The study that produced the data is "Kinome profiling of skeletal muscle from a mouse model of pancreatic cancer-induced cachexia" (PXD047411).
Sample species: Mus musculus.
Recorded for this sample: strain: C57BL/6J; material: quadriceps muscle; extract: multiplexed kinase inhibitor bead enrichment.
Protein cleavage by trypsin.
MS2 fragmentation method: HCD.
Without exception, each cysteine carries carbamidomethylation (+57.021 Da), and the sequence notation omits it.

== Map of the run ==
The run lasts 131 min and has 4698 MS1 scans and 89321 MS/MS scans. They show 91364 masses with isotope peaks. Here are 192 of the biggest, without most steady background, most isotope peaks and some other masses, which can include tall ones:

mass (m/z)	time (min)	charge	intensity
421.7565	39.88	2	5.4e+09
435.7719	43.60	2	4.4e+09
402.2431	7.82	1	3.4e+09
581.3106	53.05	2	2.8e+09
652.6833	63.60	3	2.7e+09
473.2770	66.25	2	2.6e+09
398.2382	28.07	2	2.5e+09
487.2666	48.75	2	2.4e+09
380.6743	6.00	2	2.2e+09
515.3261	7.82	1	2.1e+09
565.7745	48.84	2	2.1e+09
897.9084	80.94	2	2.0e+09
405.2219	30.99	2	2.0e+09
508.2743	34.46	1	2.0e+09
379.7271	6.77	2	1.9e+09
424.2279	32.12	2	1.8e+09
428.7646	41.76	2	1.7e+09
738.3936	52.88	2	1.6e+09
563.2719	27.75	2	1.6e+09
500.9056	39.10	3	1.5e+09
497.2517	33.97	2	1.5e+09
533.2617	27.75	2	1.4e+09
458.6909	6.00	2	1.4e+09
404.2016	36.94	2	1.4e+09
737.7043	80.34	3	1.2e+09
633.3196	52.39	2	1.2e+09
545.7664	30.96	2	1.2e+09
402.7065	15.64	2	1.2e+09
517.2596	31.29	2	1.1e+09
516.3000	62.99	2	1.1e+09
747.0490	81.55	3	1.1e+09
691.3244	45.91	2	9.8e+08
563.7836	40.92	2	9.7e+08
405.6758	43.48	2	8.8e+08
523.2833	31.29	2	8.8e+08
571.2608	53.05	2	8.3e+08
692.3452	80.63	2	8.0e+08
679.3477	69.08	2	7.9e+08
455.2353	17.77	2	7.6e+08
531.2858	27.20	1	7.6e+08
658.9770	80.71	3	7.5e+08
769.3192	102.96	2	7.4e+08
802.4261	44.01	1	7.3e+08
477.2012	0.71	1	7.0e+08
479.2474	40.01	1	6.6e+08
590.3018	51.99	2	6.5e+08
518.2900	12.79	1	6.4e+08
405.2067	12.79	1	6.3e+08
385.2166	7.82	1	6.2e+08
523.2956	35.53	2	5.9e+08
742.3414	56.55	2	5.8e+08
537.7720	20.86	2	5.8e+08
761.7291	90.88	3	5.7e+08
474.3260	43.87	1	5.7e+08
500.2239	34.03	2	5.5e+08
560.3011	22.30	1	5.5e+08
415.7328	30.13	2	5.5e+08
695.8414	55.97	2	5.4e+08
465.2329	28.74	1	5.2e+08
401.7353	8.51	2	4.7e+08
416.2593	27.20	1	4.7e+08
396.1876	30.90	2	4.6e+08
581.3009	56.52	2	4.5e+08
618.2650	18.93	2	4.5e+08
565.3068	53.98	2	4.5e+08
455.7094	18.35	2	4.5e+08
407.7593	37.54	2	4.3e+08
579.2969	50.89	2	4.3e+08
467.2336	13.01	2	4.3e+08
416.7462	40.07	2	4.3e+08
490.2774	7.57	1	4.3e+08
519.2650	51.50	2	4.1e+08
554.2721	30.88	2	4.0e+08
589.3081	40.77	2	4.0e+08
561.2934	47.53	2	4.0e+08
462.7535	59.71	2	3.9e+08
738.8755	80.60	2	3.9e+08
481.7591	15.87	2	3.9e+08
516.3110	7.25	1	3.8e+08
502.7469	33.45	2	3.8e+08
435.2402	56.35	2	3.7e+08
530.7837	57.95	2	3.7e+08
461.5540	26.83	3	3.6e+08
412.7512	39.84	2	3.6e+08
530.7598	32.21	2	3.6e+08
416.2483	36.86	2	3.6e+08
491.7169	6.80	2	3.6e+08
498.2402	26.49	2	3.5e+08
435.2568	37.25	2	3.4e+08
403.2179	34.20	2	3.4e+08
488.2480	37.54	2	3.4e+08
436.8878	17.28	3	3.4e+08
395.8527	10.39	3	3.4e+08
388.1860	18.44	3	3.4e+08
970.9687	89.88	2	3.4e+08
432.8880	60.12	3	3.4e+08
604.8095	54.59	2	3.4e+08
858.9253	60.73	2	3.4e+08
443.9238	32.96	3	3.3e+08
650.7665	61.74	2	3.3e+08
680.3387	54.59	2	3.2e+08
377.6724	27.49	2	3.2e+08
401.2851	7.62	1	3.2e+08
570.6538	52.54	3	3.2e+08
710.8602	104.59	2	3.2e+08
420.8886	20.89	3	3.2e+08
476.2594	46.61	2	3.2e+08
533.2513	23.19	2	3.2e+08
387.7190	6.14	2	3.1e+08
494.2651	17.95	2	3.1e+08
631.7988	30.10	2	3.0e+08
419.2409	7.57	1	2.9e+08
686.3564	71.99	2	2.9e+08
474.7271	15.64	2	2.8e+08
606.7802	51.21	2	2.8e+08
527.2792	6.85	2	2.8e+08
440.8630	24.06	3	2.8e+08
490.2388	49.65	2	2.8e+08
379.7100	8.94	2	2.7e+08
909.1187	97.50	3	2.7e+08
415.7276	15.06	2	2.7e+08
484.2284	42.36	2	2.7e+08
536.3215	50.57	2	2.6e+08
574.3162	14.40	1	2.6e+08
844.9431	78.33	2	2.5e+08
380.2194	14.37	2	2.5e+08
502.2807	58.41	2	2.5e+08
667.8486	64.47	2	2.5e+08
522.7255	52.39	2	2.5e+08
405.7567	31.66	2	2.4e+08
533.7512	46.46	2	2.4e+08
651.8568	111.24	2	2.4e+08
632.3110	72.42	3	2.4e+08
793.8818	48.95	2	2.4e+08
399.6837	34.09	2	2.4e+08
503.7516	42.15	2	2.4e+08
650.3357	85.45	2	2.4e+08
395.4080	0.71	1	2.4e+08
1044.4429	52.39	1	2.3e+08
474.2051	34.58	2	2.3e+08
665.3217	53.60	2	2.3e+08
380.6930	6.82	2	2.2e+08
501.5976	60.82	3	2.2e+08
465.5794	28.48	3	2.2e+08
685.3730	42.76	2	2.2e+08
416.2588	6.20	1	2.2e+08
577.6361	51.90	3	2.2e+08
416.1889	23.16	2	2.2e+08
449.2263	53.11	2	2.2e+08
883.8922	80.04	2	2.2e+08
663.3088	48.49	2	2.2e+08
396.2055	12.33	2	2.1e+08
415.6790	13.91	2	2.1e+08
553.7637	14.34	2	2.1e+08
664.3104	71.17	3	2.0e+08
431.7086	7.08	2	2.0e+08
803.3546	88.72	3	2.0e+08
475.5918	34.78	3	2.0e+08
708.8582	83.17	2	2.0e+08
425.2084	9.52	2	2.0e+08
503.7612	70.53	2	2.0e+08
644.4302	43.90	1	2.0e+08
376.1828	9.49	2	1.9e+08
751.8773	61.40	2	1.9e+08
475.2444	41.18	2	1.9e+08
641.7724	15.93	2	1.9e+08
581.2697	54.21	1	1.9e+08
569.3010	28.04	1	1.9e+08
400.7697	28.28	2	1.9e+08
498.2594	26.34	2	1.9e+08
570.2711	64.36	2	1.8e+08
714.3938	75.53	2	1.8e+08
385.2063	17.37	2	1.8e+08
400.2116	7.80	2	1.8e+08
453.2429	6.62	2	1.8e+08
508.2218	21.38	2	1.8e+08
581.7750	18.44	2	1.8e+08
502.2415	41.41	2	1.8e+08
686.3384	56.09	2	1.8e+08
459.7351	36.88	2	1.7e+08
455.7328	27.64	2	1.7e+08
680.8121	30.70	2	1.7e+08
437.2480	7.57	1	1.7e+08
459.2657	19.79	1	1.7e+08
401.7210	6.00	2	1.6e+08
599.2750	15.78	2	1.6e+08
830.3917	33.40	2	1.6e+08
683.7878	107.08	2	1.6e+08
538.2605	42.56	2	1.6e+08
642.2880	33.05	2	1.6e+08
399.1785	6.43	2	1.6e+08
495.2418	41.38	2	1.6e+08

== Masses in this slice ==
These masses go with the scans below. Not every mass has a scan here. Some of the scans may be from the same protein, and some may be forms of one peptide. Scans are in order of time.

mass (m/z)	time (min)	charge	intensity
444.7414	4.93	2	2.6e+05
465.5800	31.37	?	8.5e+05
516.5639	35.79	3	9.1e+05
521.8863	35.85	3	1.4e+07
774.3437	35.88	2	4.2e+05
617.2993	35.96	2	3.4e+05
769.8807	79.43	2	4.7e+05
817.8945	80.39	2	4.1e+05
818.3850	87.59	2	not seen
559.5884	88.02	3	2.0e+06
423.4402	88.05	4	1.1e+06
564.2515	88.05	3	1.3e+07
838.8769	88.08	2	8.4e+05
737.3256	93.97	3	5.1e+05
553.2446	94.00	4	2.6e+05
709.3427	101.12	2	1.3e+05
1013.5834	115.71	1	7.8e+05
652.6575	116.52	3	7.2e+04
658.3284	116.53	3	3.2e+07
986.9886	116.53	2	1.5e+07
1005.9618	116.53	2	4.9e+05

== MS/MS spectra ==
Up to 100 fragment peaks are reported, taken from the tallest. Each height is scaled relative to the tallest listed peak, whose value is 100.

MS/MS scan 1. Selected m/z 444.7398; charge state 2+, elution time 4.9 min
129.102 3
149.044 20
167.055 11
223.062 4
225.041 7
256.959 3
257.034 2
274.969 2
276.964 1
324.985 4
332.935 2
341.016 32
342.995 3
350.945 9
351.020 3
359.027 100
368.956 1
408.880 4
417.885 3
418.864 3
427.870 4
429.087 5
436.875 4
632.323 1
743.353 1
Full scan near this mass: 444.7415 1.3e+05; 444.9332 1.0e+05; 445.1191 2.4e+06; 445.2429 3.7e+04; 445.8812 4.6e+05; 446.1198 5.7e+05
Ion assignments: y5 632.323 | y1-H2O 129.102 | y6-NH3 743.353
Proposed sequence: KQIDQEK
Reliability: 60%
Also possible: none found
From: Myosin-4 (Myh4, Q5SX39), if the peptide is right

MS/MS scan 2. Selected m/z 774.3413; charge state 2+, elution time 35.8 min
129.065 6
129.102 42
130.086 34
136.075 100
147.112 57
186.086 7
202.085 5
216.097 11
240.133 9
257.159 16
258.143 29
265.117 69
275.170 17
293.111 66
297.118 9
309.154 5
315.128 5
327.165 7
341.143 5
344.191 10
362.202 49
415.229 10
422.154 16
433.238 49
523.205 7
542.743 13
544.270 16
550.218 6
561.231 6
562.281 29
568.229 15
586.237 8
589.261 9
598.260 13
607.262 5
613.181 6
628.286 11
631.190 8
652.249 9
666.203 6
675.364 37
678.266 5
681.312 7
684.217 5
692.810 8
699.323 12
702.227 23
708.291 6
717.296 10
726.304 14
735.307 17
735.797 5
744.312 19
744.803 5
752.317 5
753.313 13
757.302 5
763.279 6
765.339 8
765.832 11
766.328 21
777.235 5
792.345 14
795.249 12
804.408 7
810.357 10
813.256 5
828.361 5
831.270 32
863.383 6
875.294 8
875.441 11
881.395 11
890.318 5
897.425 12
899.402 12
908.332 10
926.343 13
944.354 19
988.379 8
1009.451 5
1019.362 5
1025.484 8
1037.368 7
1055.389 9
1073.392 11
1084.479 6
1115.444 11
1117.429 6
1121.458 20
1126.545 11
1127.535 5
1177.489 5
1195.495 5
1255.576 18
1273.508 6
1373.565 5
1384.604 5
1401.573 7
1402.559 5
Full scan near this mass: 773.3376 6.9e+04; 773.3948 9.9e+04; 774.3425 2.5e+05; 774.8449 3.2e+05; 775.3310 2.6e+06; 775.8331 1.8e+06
Ion assignments: y1 147.112 | y2 275.170 | y3 362.202 | y4 433.238 | y5 562.281 | y6 675.364 | y8 897.425 | y9 1025.484 | y11 1255.576 | y11(2+) 628.286 | y12 1384.604 | y12(2+) 692.810 | b2 293.111 | b3 422.154 | b4 523.205 | b9 1115.444 | b11 1273.508 | b12 1401.573 | y1-H2O 129.102 | y1-NH3 130.086 | y2-H2O 257.159 | y2-NH3 258.143 | y3-H2O 344.191 | y4-H2O 415.229 | y5-H2O 544.270 | a2 265.117 | precursor-H2O(2+) 765.339 | precursor-NH3(2+) 765.832 | int. SQ 216.097 | imm. Y 136.075
Proposed sequence: YEETQAELEASQK, carrying a sodium ion in place of a proton (+21.982 Da) at an undetermined site
Reliability: 90%
Also possible: none found
From: Myosin-4 (Myh4, Q5SX39)

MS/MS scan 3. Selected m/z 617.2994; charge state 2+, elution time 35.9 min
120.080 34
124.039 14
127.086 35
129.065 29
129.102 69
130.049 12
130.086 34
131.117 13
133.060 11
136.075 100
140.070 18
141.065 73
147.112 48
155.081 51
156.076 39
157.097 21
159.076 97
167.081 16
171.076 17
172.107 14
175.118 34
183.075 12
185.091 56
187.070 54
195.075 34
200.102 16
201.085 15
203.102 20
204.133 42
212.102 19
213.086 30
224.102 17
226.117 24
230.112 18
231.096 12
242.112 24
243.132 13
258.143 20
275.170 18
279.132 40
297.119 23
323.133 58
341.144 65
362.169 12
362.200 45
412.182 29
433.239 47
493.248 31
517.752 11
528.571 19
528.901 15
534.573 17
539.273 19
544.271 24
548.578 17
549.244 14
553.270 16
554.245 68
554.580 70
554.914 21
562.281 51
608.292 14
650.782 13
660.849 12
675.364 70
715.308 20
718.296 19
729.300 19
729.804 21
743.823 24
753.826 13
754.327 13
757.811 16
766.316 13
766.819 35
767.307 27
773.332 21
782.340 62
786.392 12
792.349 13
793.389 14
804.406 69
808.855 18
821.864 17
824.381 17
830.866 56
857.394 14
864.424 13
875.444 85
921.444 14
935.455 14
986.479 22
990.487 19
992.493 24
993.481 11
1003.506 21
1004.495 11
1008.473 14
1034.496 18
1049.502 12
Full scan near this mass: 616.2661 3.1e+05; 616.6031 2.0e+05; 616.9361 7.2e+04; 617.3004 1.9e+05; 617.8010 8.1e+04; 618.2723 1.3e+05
Relative to scan 2, this peptide measures about 314.08 Da lighter. The peaks in common include that scan's y1, y2, y3, y4, y5 and y6.
Ion assignments: y1 147.112 | y2 275.170 | y3 362.200 | y4 433.239 | y5 562.281 | y6 675.364 | y7 804.406 | y8 875.444 | y9 1003.506 | b2 231.096 | y1-H2O 129.102 | y1-NH3 130.086 | y2-NH3 258.143 | y5-H2O 544.271 | y7-H2O 786.392 | y9-NH3 986.479 | y9-H2O(2+) 493.248 | b2-H2O 213.086 | b3-H2O 341.144 | b4-H2O 412.182 | a2 203.102 | precursor-H2O(2+) 608.292
Proposed sequence: ETQAELEASQK
Reliability: 99%
Also possible: none found
From: Myosin-4 (Myh4, Q5SX39)

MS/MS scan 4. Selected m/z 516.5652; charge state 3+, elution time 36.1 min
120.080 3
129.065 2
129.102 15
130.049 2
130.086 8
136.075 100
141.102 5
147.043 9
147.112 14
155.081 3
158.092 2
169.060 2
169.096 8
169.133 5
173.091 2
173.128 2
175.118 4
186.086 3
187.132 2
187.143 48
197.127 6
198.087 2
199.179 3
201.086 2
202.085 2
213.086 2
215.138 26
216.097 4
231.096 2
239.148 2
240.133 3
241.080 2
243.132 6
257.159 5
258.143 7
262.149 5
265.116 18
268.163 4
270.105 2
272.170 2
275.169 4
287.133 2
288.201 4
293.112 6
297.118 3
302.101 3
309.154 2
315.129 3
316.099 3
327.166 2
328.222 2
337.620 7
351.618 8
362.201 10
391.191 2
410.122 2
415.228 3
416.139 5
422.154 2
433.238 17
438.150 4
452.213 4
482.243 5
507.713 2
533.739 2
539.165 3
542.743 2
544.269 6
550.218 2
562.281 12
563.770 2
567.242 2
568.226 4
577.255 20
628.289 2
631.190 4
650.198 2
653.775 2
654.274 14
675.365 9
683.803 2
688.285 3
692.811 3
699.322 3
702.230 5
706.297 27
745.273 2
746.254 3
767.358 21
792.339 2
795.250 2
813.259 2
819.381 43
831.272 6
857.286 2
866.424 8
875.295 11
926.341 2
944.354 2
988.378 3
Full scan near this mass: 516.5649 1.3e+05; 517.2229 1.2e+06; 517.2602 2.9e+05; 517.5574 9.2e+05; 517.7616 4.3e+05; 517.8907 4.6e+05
The same neutral mass as scan 2, in a different charge state and at about the same time. The peaks in common include that scan's y1, y2, y3, y4, y5, y6, y11(2+) and y12(2+).
Ion assignments: y1 147.112 | y2 275.169 | y3 362.201 | y4 433.238 | y5 562.281 | y6 675.365 | y10(2+) 563.770 | y11(2+) 628.289 | y12(2+) 692.811 | b2 293.112 | b3 422.154 | y1-H2O 129.102 | y1-NH3 130.086 | y2-H2O 257.159 | y2-NH3 258.143 | y3-NH3(2+) 173.091 | y4-H2O 415.228 | y5-H2O 544.269 | y12-H2O(2+) 683.803 | a2 265.116 | int. ASQ 287.133 | imm. Y 136.075
Proposed sequence: YEETQAELEASQK and a sodium ion in place of a proton (+21.982 Da), position not fixed by the fragments
Reliability: 90%
Also possible: none found
From: Myosin-4 (Myh4, Q5SX39)

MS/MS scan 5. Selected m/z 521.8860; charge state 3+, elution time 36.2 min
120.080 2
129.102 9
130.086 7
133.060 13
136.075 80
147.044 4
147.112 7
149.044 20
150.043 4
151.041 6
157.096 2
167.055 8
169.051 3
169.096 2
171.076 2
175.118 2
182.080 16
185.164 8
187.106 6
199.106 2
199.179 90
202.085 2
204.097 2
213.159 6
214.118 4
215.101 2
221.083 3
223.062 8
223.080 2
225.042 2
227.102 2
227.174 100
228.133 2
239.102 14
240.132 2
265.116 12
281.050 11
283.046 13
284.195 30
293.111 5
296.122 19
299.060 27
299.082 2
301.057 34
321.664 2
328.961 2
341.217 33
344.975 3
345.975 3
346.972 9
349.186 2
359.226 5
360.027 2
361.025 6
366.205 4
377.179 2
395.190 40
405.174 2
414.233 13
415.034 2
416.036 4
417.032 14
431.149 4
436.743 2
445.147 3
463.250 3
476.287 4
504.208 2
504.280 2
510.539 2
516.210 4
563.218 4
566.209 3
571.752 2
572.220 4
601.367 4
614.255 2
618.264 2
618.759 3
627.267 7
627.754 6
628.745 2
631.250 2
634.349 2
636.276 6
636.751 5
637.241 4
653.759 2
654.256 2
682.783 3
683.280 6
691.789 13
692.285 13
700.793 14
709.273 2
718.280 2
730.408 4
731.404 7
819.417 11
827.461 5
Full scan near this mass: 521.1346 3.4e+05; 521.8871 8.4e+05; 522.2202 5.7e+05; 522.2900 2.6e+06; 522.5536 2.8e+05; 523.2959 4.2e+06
Ion assignments: none
Proposed sequence: none found

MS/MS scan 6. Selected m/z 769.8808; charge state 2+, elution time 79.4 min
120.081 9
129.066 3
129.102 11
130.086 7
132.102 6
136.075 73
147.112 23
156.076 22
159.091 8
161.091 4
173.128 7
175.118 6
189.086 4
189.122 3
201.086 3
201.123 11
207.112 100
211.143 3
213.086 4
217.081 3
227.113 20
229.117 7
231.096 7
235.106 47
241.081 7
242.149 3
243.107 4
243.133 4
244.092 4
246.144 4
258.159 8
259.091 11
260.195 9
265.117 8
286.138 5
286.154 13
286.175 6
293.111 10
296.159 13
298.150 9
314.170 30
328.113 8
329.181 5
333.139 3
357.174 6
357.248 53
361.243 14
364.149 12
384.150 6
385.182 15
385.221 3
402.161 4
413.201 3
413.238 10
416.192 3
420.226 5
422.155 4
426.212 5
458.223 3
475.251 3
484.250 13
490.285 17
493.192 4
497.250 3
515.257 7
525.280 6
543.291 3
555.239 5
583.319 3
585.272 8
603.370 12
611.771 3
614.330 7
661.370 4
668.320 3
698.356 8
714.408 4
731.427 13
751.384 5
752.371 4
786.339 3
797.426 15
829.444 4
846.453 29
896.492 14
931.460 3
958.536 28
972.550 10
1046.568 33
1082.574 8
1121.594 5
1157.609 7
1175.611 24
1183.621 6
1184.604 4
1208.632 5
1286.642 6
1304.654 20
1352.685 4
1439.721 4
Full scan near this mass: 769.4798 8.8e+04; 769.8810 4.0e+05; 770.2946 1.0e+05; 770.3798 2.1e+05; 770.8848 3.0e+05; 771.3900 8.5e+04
Ion assignments: y1 147.112 | y2 260.195 | y3 361.243 | y4 490.285 | y5 603.370 | y6 731.427 | y7 846.453 | y9 1046.568 | y10 1175.611 | y11 1304.654 | b2 235.106 | b3 364.149 | b4 493.192 | y1-H2O 129.102 | y1-NH3 130.086 | y10-H2O 1157.609 | y11-H2O 1286.642 | a2 207.112 | int. SL-CO 173.128 | int. ES-CO 189.086 | int. SL 201.123 | int. ET-H2O 213.086 | int. ES 217.081 | int. LD 229.117 | int. ET 231.096 | int. EE-H2O 241.081 | int. QL 242.149 | int. LE 243.133 | int. DQ 244.092 | int. EE 259.091 | int. YE-CO 265.117 | int. YE 293.111 | int. LDQ 357.174 | int. YEE 422.155 | imm. Y 136.075
Proposed sequence: AYEESLDQLETLK
Reliability: 99%
Also possible: none found
From: Myosin-4 (Myh4, Q5SX39) (or a close relative)

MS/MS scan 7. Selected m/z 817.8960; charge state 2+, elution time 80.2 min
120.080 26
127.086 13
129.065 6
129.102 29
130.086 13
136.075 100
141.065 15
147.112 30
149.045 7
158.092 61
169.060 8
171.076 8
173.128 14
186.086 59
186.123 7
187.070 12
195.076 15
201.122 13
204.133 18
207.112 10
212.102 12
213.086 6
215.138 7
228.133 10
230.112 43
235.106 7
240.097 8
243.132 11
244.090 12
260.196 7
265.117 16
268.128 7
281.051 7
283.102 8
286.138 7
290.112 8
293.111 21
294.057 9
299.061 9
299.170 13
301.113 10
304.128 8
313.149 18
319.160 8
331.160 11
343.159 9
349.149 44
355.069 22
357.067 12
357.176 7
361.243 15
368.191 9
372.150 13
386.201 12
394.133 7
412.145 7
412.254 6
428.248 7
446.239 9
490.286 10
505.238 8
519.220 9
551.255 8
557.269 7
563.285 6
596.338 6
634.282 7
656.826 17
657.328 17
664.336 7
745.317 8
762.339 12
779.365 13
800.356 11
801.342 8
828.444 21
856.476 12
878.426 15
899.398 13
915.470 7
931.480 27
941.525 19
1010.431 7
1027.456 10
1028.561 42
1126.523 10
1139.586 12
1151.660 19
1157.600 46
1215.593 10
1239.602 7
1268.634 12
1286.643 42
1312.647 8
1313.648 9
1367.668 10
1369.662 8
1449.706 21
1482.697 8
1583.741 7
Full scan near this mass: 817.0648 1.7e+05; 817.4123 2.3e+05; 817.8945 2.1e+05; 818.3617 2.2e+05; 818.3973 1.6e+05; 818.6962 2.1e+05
Relative to scan 6, the neutral mass is about 96.03 Da heavier. The peaks in common include scan 6's y1, y2, y3 and y4.
Ion assignments: y1 147.112 | y2 260.196 | y3 361.243 | y4 490.286 | y7 828.444 | y8 941.525 | y9 1028.561 | y10 1157.600 | y11 1286.643 | y12 1449.706 | b2 186.086 | b3 349.149 | y1-H2O 129.102 | y1-NH3 130.086 | y10-H2O 1139.586 | y11-H2O 1268.634 | b2-NH3 169.060 | a2 158.092 | imm. Y 136.075
Proposed sequence: NAYEESLD(-18.01)QLETLK
Reliability: 85%
Also possible: none found
From: Myosin-4 (Myh4, Q5SX39) (or a close relative)

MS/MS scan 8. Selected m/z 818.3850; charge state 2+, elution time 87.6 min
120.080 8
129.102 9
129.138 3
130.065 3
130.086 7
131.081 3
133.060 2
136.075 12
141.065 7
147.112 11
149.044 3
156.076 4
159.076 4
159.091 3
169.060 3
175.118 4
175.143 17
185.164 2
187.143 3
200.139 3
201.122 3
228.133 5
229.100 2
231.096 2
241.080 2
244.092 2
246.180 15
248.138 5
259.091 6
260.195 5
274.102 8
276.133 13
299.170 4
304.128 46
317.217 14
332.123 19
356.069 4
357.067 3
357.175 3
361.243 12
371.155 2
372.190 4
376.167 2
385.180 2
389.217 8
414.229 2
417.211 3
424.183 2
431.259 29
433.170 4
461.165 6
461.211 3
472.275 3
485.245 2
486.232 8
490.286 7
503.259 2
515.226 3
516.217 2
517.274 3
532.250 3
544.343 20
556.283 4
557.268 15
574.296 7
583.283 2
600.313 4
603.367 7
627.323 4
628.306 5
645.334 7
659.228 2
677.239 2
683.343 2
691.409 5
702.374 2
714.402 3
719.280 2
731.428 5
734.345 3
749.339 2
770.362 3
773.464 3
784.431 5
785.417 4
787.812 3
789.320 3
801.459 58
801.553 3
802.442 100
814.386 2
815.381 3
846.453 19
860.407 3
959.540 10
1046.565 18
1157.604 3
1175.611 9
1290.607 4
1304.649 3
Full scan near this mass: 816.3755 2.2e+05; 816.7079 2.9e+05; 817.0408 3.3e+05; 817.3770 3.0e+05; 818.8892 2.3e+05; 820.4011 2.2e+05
Compared with scan 7, the neutral mass is about 0.98 Da heavier. Recurring here: scan 7's y1, y2, y3 and y4.
Ion assignments: y1 147.112 | y2 260.195 | y3 361.243 | y4 490.286 | y5 603.367 | y6 731.428 | y7 846.453 | y8 959.540 | y9 1046.565 | y10 1175.611 | y11 1304.649 | b2 169.060 | b3 332.123 | b4 461.165 | b6 677.239 | y1-H2O 129.102 | y1-NH3 130.086 | y4-H2O 472.275 | y6-NH3 714.402 | y10-H2O 1157.604 | b6-H2O 659.228 | a2 141.065 | a3 304.128 | a4 433.170 | int. LDQ 357.175 | imm. Y 136.075
Proposed sequence: N(-17.03)AYEESLDQLETLK
Reliability: 70%
Also possible: none found
From: Myosin-4 (Myh4, Q5SX39) (or a close relative), if the peptide is right

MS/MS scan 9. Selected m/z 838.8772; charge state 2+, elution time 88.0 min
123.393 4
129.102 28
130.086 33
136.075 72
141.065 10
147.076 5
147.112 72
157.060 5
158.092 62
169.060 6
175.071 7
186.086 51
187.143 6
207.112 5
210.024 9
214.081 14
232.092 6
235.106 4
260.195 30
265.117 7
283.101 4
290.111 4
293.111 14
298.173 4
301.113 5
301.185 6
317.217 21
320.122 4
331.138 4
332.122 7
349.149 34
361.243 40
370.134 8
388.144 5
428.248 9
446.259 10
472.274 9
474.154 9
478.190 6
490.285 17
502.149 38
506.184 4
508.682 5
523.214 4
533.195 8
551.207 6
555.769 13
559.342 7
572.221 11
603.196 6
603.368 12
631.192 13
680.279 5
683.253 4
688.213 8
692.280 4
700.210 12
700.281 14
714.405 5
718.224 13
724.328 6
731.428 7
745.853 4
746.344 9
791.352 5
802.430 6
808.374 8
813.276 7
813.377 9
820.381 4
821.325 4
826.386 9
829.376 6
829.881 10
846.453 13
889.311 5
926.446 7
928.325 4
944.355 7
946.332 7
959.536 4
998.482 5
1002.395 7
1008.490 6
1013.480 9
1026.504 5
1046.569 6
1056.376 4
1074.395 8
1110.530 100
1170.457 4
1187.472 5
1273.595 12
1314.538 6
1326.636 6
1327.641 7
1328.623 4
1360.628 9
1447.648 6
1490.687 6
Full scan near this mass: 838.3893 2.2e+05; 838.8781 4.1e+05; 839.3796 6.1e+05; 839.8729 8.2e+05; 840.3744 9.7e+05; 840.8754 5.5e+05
Compared with scan 7, this peptide measures about 41.96 Da heavier. Recurring here: scan 7's b2, b3, y1, y2, y3 and y4.
Ion assignments: y1 147.112 | y2 260.195 | y3 361.243 | y4 490.285 | y5 603.368 | y6 731.428 | y7 846.453 | y8 959.536 | y9 1046.569 | y12(2+) 746.344 | b2 186.086 | b3 349.149 | b4 502.149 | b5 631.192 | b6 718.224 | b8 946.332 | b9 1074.395 | b10 1187.472 | y1-H2O 129.102 | y1-NH3 130.086 | y4-H2O 472.274 | y6-NH3 714.405 | b2-NH3 169.060 | b3-H2O 331.138 | b3-NH3 332.122 | b6-H2O 700.210 | b8-H2O 928.325 | b9-H2O 1056.376 | b10-NH3 1170.457 | a2 158.092 | a4 474.154 | a5 603.196 | precursor-H2O(2+) 829.881 | int. AY-CO 207.112 | int. AY 235.106 | imm. Y 136.075
Proposed sequence: NAYEESLDQLETLK and an aluminium ion in place of three protons (+23.958 Da), position not fixed by the fragments
Reliability: 90%
Also possible: none found
From: Myosin-4 (Myh4, Q5SX39) (or a close relative)

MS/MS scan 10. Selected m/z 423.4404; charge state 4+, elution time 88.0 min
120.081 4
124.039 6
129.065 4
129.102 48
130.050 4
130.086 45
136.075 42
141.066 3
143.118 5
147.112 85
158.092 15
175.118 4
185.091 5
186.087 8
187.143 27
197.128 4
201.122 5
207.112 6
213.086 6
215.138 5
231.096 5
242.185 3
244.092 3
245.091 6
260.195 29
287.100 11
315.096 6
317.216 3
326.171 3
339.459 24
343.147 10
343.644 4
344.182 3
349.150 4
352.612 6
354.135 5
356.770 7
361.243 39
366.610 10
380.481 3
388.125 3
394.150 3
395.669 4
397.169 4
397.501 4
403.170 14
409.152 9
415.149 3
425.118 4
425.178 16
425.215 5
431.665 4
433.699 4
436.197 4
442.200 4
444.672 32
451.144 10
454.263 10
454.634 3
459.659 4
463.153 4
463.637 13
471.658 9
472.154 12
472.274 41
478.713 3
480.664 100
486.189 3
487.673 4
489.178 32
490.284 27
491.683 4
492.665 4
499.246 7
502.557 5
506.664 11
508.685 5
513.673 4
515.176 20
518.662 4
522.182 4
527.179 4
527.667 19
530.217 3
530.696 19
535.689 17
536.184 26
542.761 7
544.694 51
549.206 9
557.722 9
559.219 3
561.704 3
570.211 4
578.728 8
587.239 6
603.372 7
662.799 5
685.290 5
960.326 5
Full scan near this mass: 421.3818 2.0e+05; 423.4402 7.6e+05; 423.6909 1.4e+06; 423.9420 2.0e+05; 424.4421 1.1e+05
Ion assignments: none
Proposed sequence: none found

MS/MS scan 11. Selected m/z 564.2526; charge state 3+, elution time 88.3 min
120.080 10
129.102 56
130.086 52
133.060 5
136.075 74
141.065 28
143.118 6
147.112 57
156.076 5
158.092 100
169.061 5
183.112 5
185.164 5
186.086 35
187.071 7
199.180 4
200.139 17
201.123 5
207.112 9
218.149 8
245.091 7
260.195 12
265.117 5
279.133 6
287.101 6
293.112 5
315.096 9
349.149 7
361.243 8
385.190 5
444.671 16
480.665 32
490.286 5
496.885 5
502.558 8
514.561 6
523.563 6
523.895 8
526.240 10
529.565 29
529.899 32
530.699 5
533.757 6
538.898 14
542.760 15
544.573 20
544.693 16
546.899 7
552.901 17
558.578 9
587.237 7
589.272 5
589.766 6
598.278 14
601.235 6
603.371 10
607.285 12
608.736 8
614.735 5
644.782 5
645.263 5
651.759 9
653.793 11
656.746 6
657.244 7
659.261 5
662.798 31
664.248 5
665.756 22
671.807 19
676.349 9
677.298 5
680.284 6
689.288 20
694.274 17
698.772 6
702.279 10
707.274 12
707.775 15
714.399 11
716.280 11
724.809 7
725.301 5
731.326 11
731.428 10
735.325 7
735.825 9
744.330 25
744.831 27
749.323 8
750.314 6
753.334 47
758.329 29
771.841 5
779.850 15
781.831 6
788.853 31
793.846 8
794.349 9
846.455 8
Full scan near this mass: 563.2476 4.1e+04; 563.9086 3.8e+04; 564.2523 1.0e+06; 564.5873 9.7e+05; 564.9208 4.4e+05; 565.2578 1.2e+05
Ion assignments: none
Proposed sequence: no peptide assigned

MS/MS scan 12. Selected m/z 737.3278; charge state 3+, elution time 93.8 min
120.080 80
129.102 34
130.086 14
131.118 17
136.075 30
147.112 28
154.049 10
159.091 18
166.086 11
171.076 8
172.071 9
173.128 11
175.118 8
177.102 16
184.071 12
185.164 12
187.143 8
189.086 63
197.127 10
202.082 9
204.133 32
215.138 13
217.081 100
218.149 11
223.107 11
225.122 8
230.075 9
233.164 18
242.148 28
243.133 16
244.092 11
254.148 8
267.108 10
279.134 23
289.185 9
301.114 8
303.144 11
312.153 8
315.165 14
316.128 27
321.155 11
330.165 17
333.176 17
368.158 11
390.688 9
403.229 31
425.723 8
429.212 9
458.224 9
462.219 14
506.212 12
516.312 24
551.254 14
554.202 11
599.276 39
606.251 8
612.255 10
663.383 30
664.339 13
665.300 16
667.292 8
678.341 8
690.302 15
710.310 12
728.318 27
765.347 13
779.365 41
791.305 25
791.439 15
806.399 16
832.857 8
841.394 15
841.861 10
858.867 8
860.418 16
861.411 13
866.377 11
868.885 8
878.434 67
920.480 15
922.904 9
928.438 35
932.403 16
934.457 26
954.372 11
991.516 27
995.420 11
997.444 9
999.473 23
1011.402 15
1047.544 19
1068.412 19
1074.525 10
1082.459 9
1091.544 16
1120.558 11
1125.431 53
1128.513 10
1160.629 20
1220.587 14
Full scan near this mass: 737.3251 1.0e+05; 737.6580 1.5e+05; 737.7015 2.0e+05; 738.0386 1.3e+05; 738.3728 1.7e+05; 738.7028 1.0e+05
Ion assignments: y1 147.112 | y2 204.133 | y3 333.176 | y4 462.219 | y5 599.276 | y6 728.318 | y7 841.394 | y8 928.438 | y9 999.473 | y10 1128.513 | y18(2+) 997.444 | y18(3+) 665.300 | b2 217.081 | b3 330.165 | b4 458.224 | b10 1082.459 | y1-H2O 129.102 | y1-NH3 130.086 | y3-H2O 315.165 | y6-H2O 710.310 | y17-NH3(2+) 932.403 | b3-H2O 312.153 | b18-NH3(2+) 995.420 | a2 189.086
Proposed sequence: SELQASLEEAEASLEHEEGK + an aluminium ion in place of three protons (+23.958 Da) (site open)
Reliability: 90%
Also possible: none found
From: Myosin-4 (Myh4, Q5SX39)

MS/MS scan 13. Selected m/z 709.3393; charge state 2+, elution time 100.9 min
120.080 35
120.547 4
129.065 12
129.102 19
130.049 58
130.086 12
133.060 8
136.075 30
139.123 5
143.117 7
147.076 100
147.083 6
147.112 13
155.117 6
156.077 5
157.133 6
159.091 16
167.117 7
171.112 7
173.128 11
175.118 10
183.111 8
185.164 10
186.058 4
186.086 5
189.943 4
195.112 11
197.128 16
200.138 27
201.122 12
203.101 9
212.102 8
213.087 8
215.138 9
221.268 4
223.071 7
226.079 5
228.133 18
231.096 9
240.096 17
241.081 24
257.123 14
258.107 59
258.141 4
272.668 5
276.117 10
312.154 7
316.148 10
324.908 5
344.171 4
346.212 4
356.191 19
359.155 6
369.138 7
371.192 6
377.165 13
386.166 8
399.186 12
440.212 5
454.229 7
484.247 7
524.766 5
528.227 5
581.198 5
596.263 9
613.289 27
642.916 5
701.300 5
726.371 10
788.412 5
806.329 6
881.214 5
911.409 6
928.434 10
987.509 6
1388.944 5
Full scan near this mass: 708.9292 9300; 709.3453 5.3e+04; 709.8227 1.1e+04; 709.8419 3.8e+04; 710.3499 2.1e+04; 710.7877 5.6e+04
Ion assignments: y1 147.076 | y2 276.117 | y3 377.165 | b2 228.133 | b3 356.191 | b4 484.247 | b5 613.289 | b6 726.371 | b8 928.434 | y1-H2O 129.065 | y1-NH3 130.049 | y2-H2O 258.107 | y3-H2O 359.155 | b5-NH3 596.263 | b8-NH3 911.409 | a2 200.138 | int. IS-CO 173.128 | int. IS-H2O 183.111 | int. LT-H2O 197.128 | int. IS 201.122 | int. TE-CO 203.101 | int. TE-H2O 213.087 | int. LT 215.138 | int. TE 231.096 | int. QQ 257.123 | int. ISD 316.148 | int. QEI 371.192 | int. QQE 386.166
Proposed sequence: NLQQEISDLTEQ
Reliability: 99%
Also possible: none found
From: Myosin-4 (Myh4, Q5SX39) (or a close relative)

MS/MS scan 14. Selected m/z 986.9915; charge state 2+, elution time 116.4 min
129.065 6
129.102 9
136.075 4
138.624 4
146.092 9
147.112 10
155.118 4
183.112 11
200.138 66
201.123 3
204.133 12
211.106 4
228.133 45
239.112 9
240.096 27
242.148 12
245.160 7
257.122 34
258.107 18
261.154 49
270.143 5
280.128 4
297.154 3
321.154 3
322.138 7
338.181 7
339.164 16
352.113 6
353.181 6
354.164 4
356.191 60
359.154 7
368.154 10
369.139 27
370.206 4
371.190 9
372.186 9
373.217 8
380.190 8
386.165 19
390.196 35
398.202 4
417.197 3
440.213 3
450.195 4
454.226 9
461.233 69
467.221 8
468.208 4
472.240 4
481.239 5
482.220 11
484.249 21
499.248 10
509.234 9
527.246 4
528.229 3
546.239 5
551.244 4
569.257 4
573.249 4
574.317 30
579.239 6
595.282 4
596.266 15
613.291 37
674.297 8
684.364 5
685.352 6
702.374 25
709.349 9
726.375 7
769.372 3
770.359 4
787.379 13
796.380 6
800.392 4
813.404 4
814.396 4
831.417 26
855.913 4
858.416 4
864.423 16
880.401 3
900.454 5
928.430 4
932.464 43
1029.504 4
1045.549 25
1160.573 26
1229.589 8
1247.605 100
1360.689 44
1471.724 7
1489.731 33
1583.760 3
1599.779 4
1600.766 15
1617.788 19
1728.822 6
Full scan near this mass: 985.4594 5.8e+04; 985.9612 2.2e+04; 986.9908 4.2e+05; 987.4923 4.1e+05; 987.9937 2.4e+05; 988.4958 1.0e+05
Compared with scan 13, this peptide measures about 555.30 Da heavier. Shared peaks include that scan's b2, b3, b4, b5, b6 and b8. Moved by the same mass: scan 13's y1 to 702.374 (y7 here), y2 to 831.417 (y8 here), y3 to 932.464 (y9 here).
Ion assignments: y1 147.112 | y2 204.133 | y3 261.154 | y4 390.196 | y5 461.233 | y6 574.317 | y7 702.374 | y8 831.417 | y9 932.464 | y10 1045.549 | y11 1160.573 | y12 1247.605 | y13 1360.689 | y14 1489.731 | y15 1617.788 | b2 228.133 | b3 356.191 | b4 484.249 | b5 613.291 | b6 726.375 | b7 813.404 | b8 928.430 | y1-H2O 129.102 | y4-H2O 372.186 | y7-H2O 684.364 | y7-NH3 685.352 | y8-NH3 814.396 | y12-H2O 1229.589 | y14-H2O 1471.724 | y15-H2O 1599.779 | y15-NH3 1600.766 | y15-H2O(2+) 800.392 | y16-NH3 1728.822 | y16-H2O(2+) 864.423 | b2-NH3 211.106 | b3-H2O 338.181 | b3-NH3 339.164 | b4-NH3 467.221 | b5-H2O 595.282 | b5-NH3 596.266 | b6-NH3 709.349 | b7-NH3 796.380 | a2 200.138 | int. IS-H2O 183.112 | int. IS 201.123 | int. QE-H2O 240.096 | int. LQ 242.148 | int. QQ 257.122 | int. QE 258.107 | int. QEI-H2O 353.181 | int. TEQ 359.154 | int. QQE-H2O 368.154 | int. LQQ 370.206 | int. QEI 371.190 | int. QQE 386.165 | int. SDLT 417.197 | int. LTEQ 472.240 | int. LQQE 499.248
Proposed sequence: NLQQEISDLTEQIAEGGK
Reliability: 99%
Also possible: none found
From: Myosin-4 (Myh4, Q5SX39) (or a close relative)

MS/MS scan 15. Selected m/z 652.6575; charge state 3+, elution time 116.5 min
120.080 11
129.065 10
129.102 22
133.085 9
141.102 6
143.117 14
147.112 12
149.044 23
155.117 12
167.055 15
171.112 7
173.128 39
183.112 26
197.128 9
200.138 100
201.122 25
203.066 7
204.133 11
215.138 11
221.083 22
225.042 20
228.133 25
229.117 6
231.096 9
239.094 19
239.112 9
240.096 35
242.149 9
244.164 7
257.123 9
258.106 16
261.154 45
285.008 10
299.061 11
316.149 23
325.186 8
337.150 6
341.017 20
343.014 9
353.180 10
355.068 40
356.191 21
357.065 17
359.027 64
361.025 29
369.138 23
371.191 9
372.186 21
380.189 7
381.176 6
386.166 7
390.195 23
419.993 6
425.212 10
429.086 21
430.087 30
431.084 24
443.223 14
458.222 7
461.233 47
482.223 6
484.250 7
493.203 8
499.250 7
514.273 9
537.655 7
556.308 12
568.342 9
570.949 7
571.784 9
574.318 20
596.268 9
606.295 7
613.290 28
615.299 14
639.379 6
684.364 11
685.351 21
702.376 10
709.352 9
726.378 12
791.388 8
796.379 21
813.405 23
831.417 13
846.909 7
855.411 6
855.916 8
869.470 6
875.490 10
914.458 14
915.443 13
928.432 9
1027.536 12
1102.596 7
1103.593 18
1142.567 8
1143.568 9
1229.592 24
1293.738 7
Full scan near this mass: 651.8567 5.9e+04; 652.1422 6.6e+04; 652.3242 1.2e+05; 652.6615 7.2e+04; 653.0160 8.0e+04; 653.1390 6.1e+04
Ion assignments: none
Proposed sequence: none found

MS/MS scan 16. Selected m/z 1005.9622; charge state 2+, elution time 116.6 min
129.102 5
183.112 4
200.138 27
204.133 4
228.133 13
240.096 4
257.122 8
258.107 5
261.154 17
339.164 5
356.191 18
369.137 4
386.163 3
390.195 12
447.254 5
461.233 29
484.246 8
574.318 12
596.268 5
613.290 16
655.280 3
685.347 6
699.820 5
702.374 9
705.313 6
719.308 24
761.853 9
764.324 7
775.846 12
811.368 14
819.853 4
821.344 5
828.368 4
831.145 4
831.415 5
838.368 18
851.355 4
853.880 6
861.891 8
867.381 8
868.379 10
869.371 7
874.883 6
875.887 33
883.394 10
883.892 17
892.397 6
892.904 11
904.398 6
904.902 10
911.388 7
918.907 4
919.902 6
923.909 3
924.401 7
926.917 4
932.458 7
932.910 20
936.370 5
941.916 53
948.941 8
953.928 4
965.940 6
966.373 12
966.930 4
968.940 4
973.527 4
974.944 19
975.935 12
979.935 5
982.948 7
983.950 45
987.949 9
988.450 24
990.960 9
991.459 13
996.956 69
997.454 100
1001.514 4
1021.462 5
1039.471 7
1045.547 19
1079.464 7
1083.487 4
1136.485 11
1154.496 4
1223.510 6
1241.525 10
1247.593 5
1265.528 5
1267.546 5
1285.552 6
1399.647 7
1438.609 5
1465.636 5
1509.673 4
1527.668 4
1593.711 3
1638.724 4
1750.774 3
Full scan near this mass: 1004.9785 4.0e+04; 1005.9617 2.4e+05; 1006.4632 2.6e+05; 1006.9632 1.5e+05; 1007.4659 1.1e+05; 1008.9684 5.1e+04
Ion assignments: none
Proposed sequence: unidentified

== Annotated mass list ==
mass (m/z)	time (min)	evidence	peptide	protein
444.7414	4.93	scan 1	KQIDQEK (uncertain)	Myh4, if the peptide is right
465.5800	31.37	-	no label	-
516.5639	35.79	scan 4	YEETQAELEASQK, carrying a sodium ion in place of a proton (+21.982 Da) at an undetermined site	Myh4
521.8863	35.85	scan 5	no label	-
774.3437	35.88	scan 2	YEETQAELEASQK and a sodium ion in place of a proton (+21.982 Da), position not fixed by the fragments	Myh4
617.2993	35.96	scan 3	ETQAELEASQK	Myh4
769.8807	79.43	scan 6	AYEESLDQLETLK	Myh4 (or a close relative)
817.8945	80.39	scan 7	NAYEESLD(-18.01)QLETLK	Myh4 (or a close relative)
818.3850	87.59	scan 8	N(-17.03)AYEESLDQLETLK (uncertain)	Myh4 (or a close relative), if the peptide is right
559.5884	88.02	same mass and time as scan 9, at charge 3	NAYEESLDQLETLK, carrying an aluminium ion in place of three protons (+23.958 Da) at an undetermined site	Myh4 (or a close relative)
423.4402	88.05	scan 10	no label	-
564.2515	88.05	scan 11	no label	-
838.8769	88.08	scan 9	NAYEESLDQLETLK with an aluminium ion in place of three protons (+23.958 Da) (unlocalised)	Myh4 (or a close relative)
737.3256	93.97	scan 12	SELQASLEEAEASLEHEEGK with an aluminium ion in place of three protons (+23.958 Da); the site is not settled	Myh4
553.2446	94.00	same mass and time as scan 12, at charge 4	SELQASLEEAEASLEHEEGK, carrying an aluminium ion in place of three protons (+23.958 Da) at an undetermined site	Myh4
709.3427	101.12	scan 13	NLQQEISDLTEQ	Myh4 (or a close relative)
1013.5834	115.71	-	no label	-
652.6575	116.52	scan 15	no label	-
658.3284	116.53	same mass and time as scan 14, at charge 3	NLQQEISDLTEQIAEGGK	Myh4 (or a close relative)
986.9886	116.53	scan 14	NLQQEISDLTEQIAEGGK	Myh4 (or a close relative)
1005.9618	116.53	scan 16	no label	-

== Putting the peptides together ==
- Scans 2, 3, 4, 6, 7, 9, 12, 13 and 14: 7 peptides of Myosin-4 (Myh4, Q5SX39). These scans cover residues 1464-1476, 1490-1503, 1508-1525 and 1542-1561 of its 1939 residues. 4 of the peptides could also come from a close relative. Scans 1 and 8 may belong here too.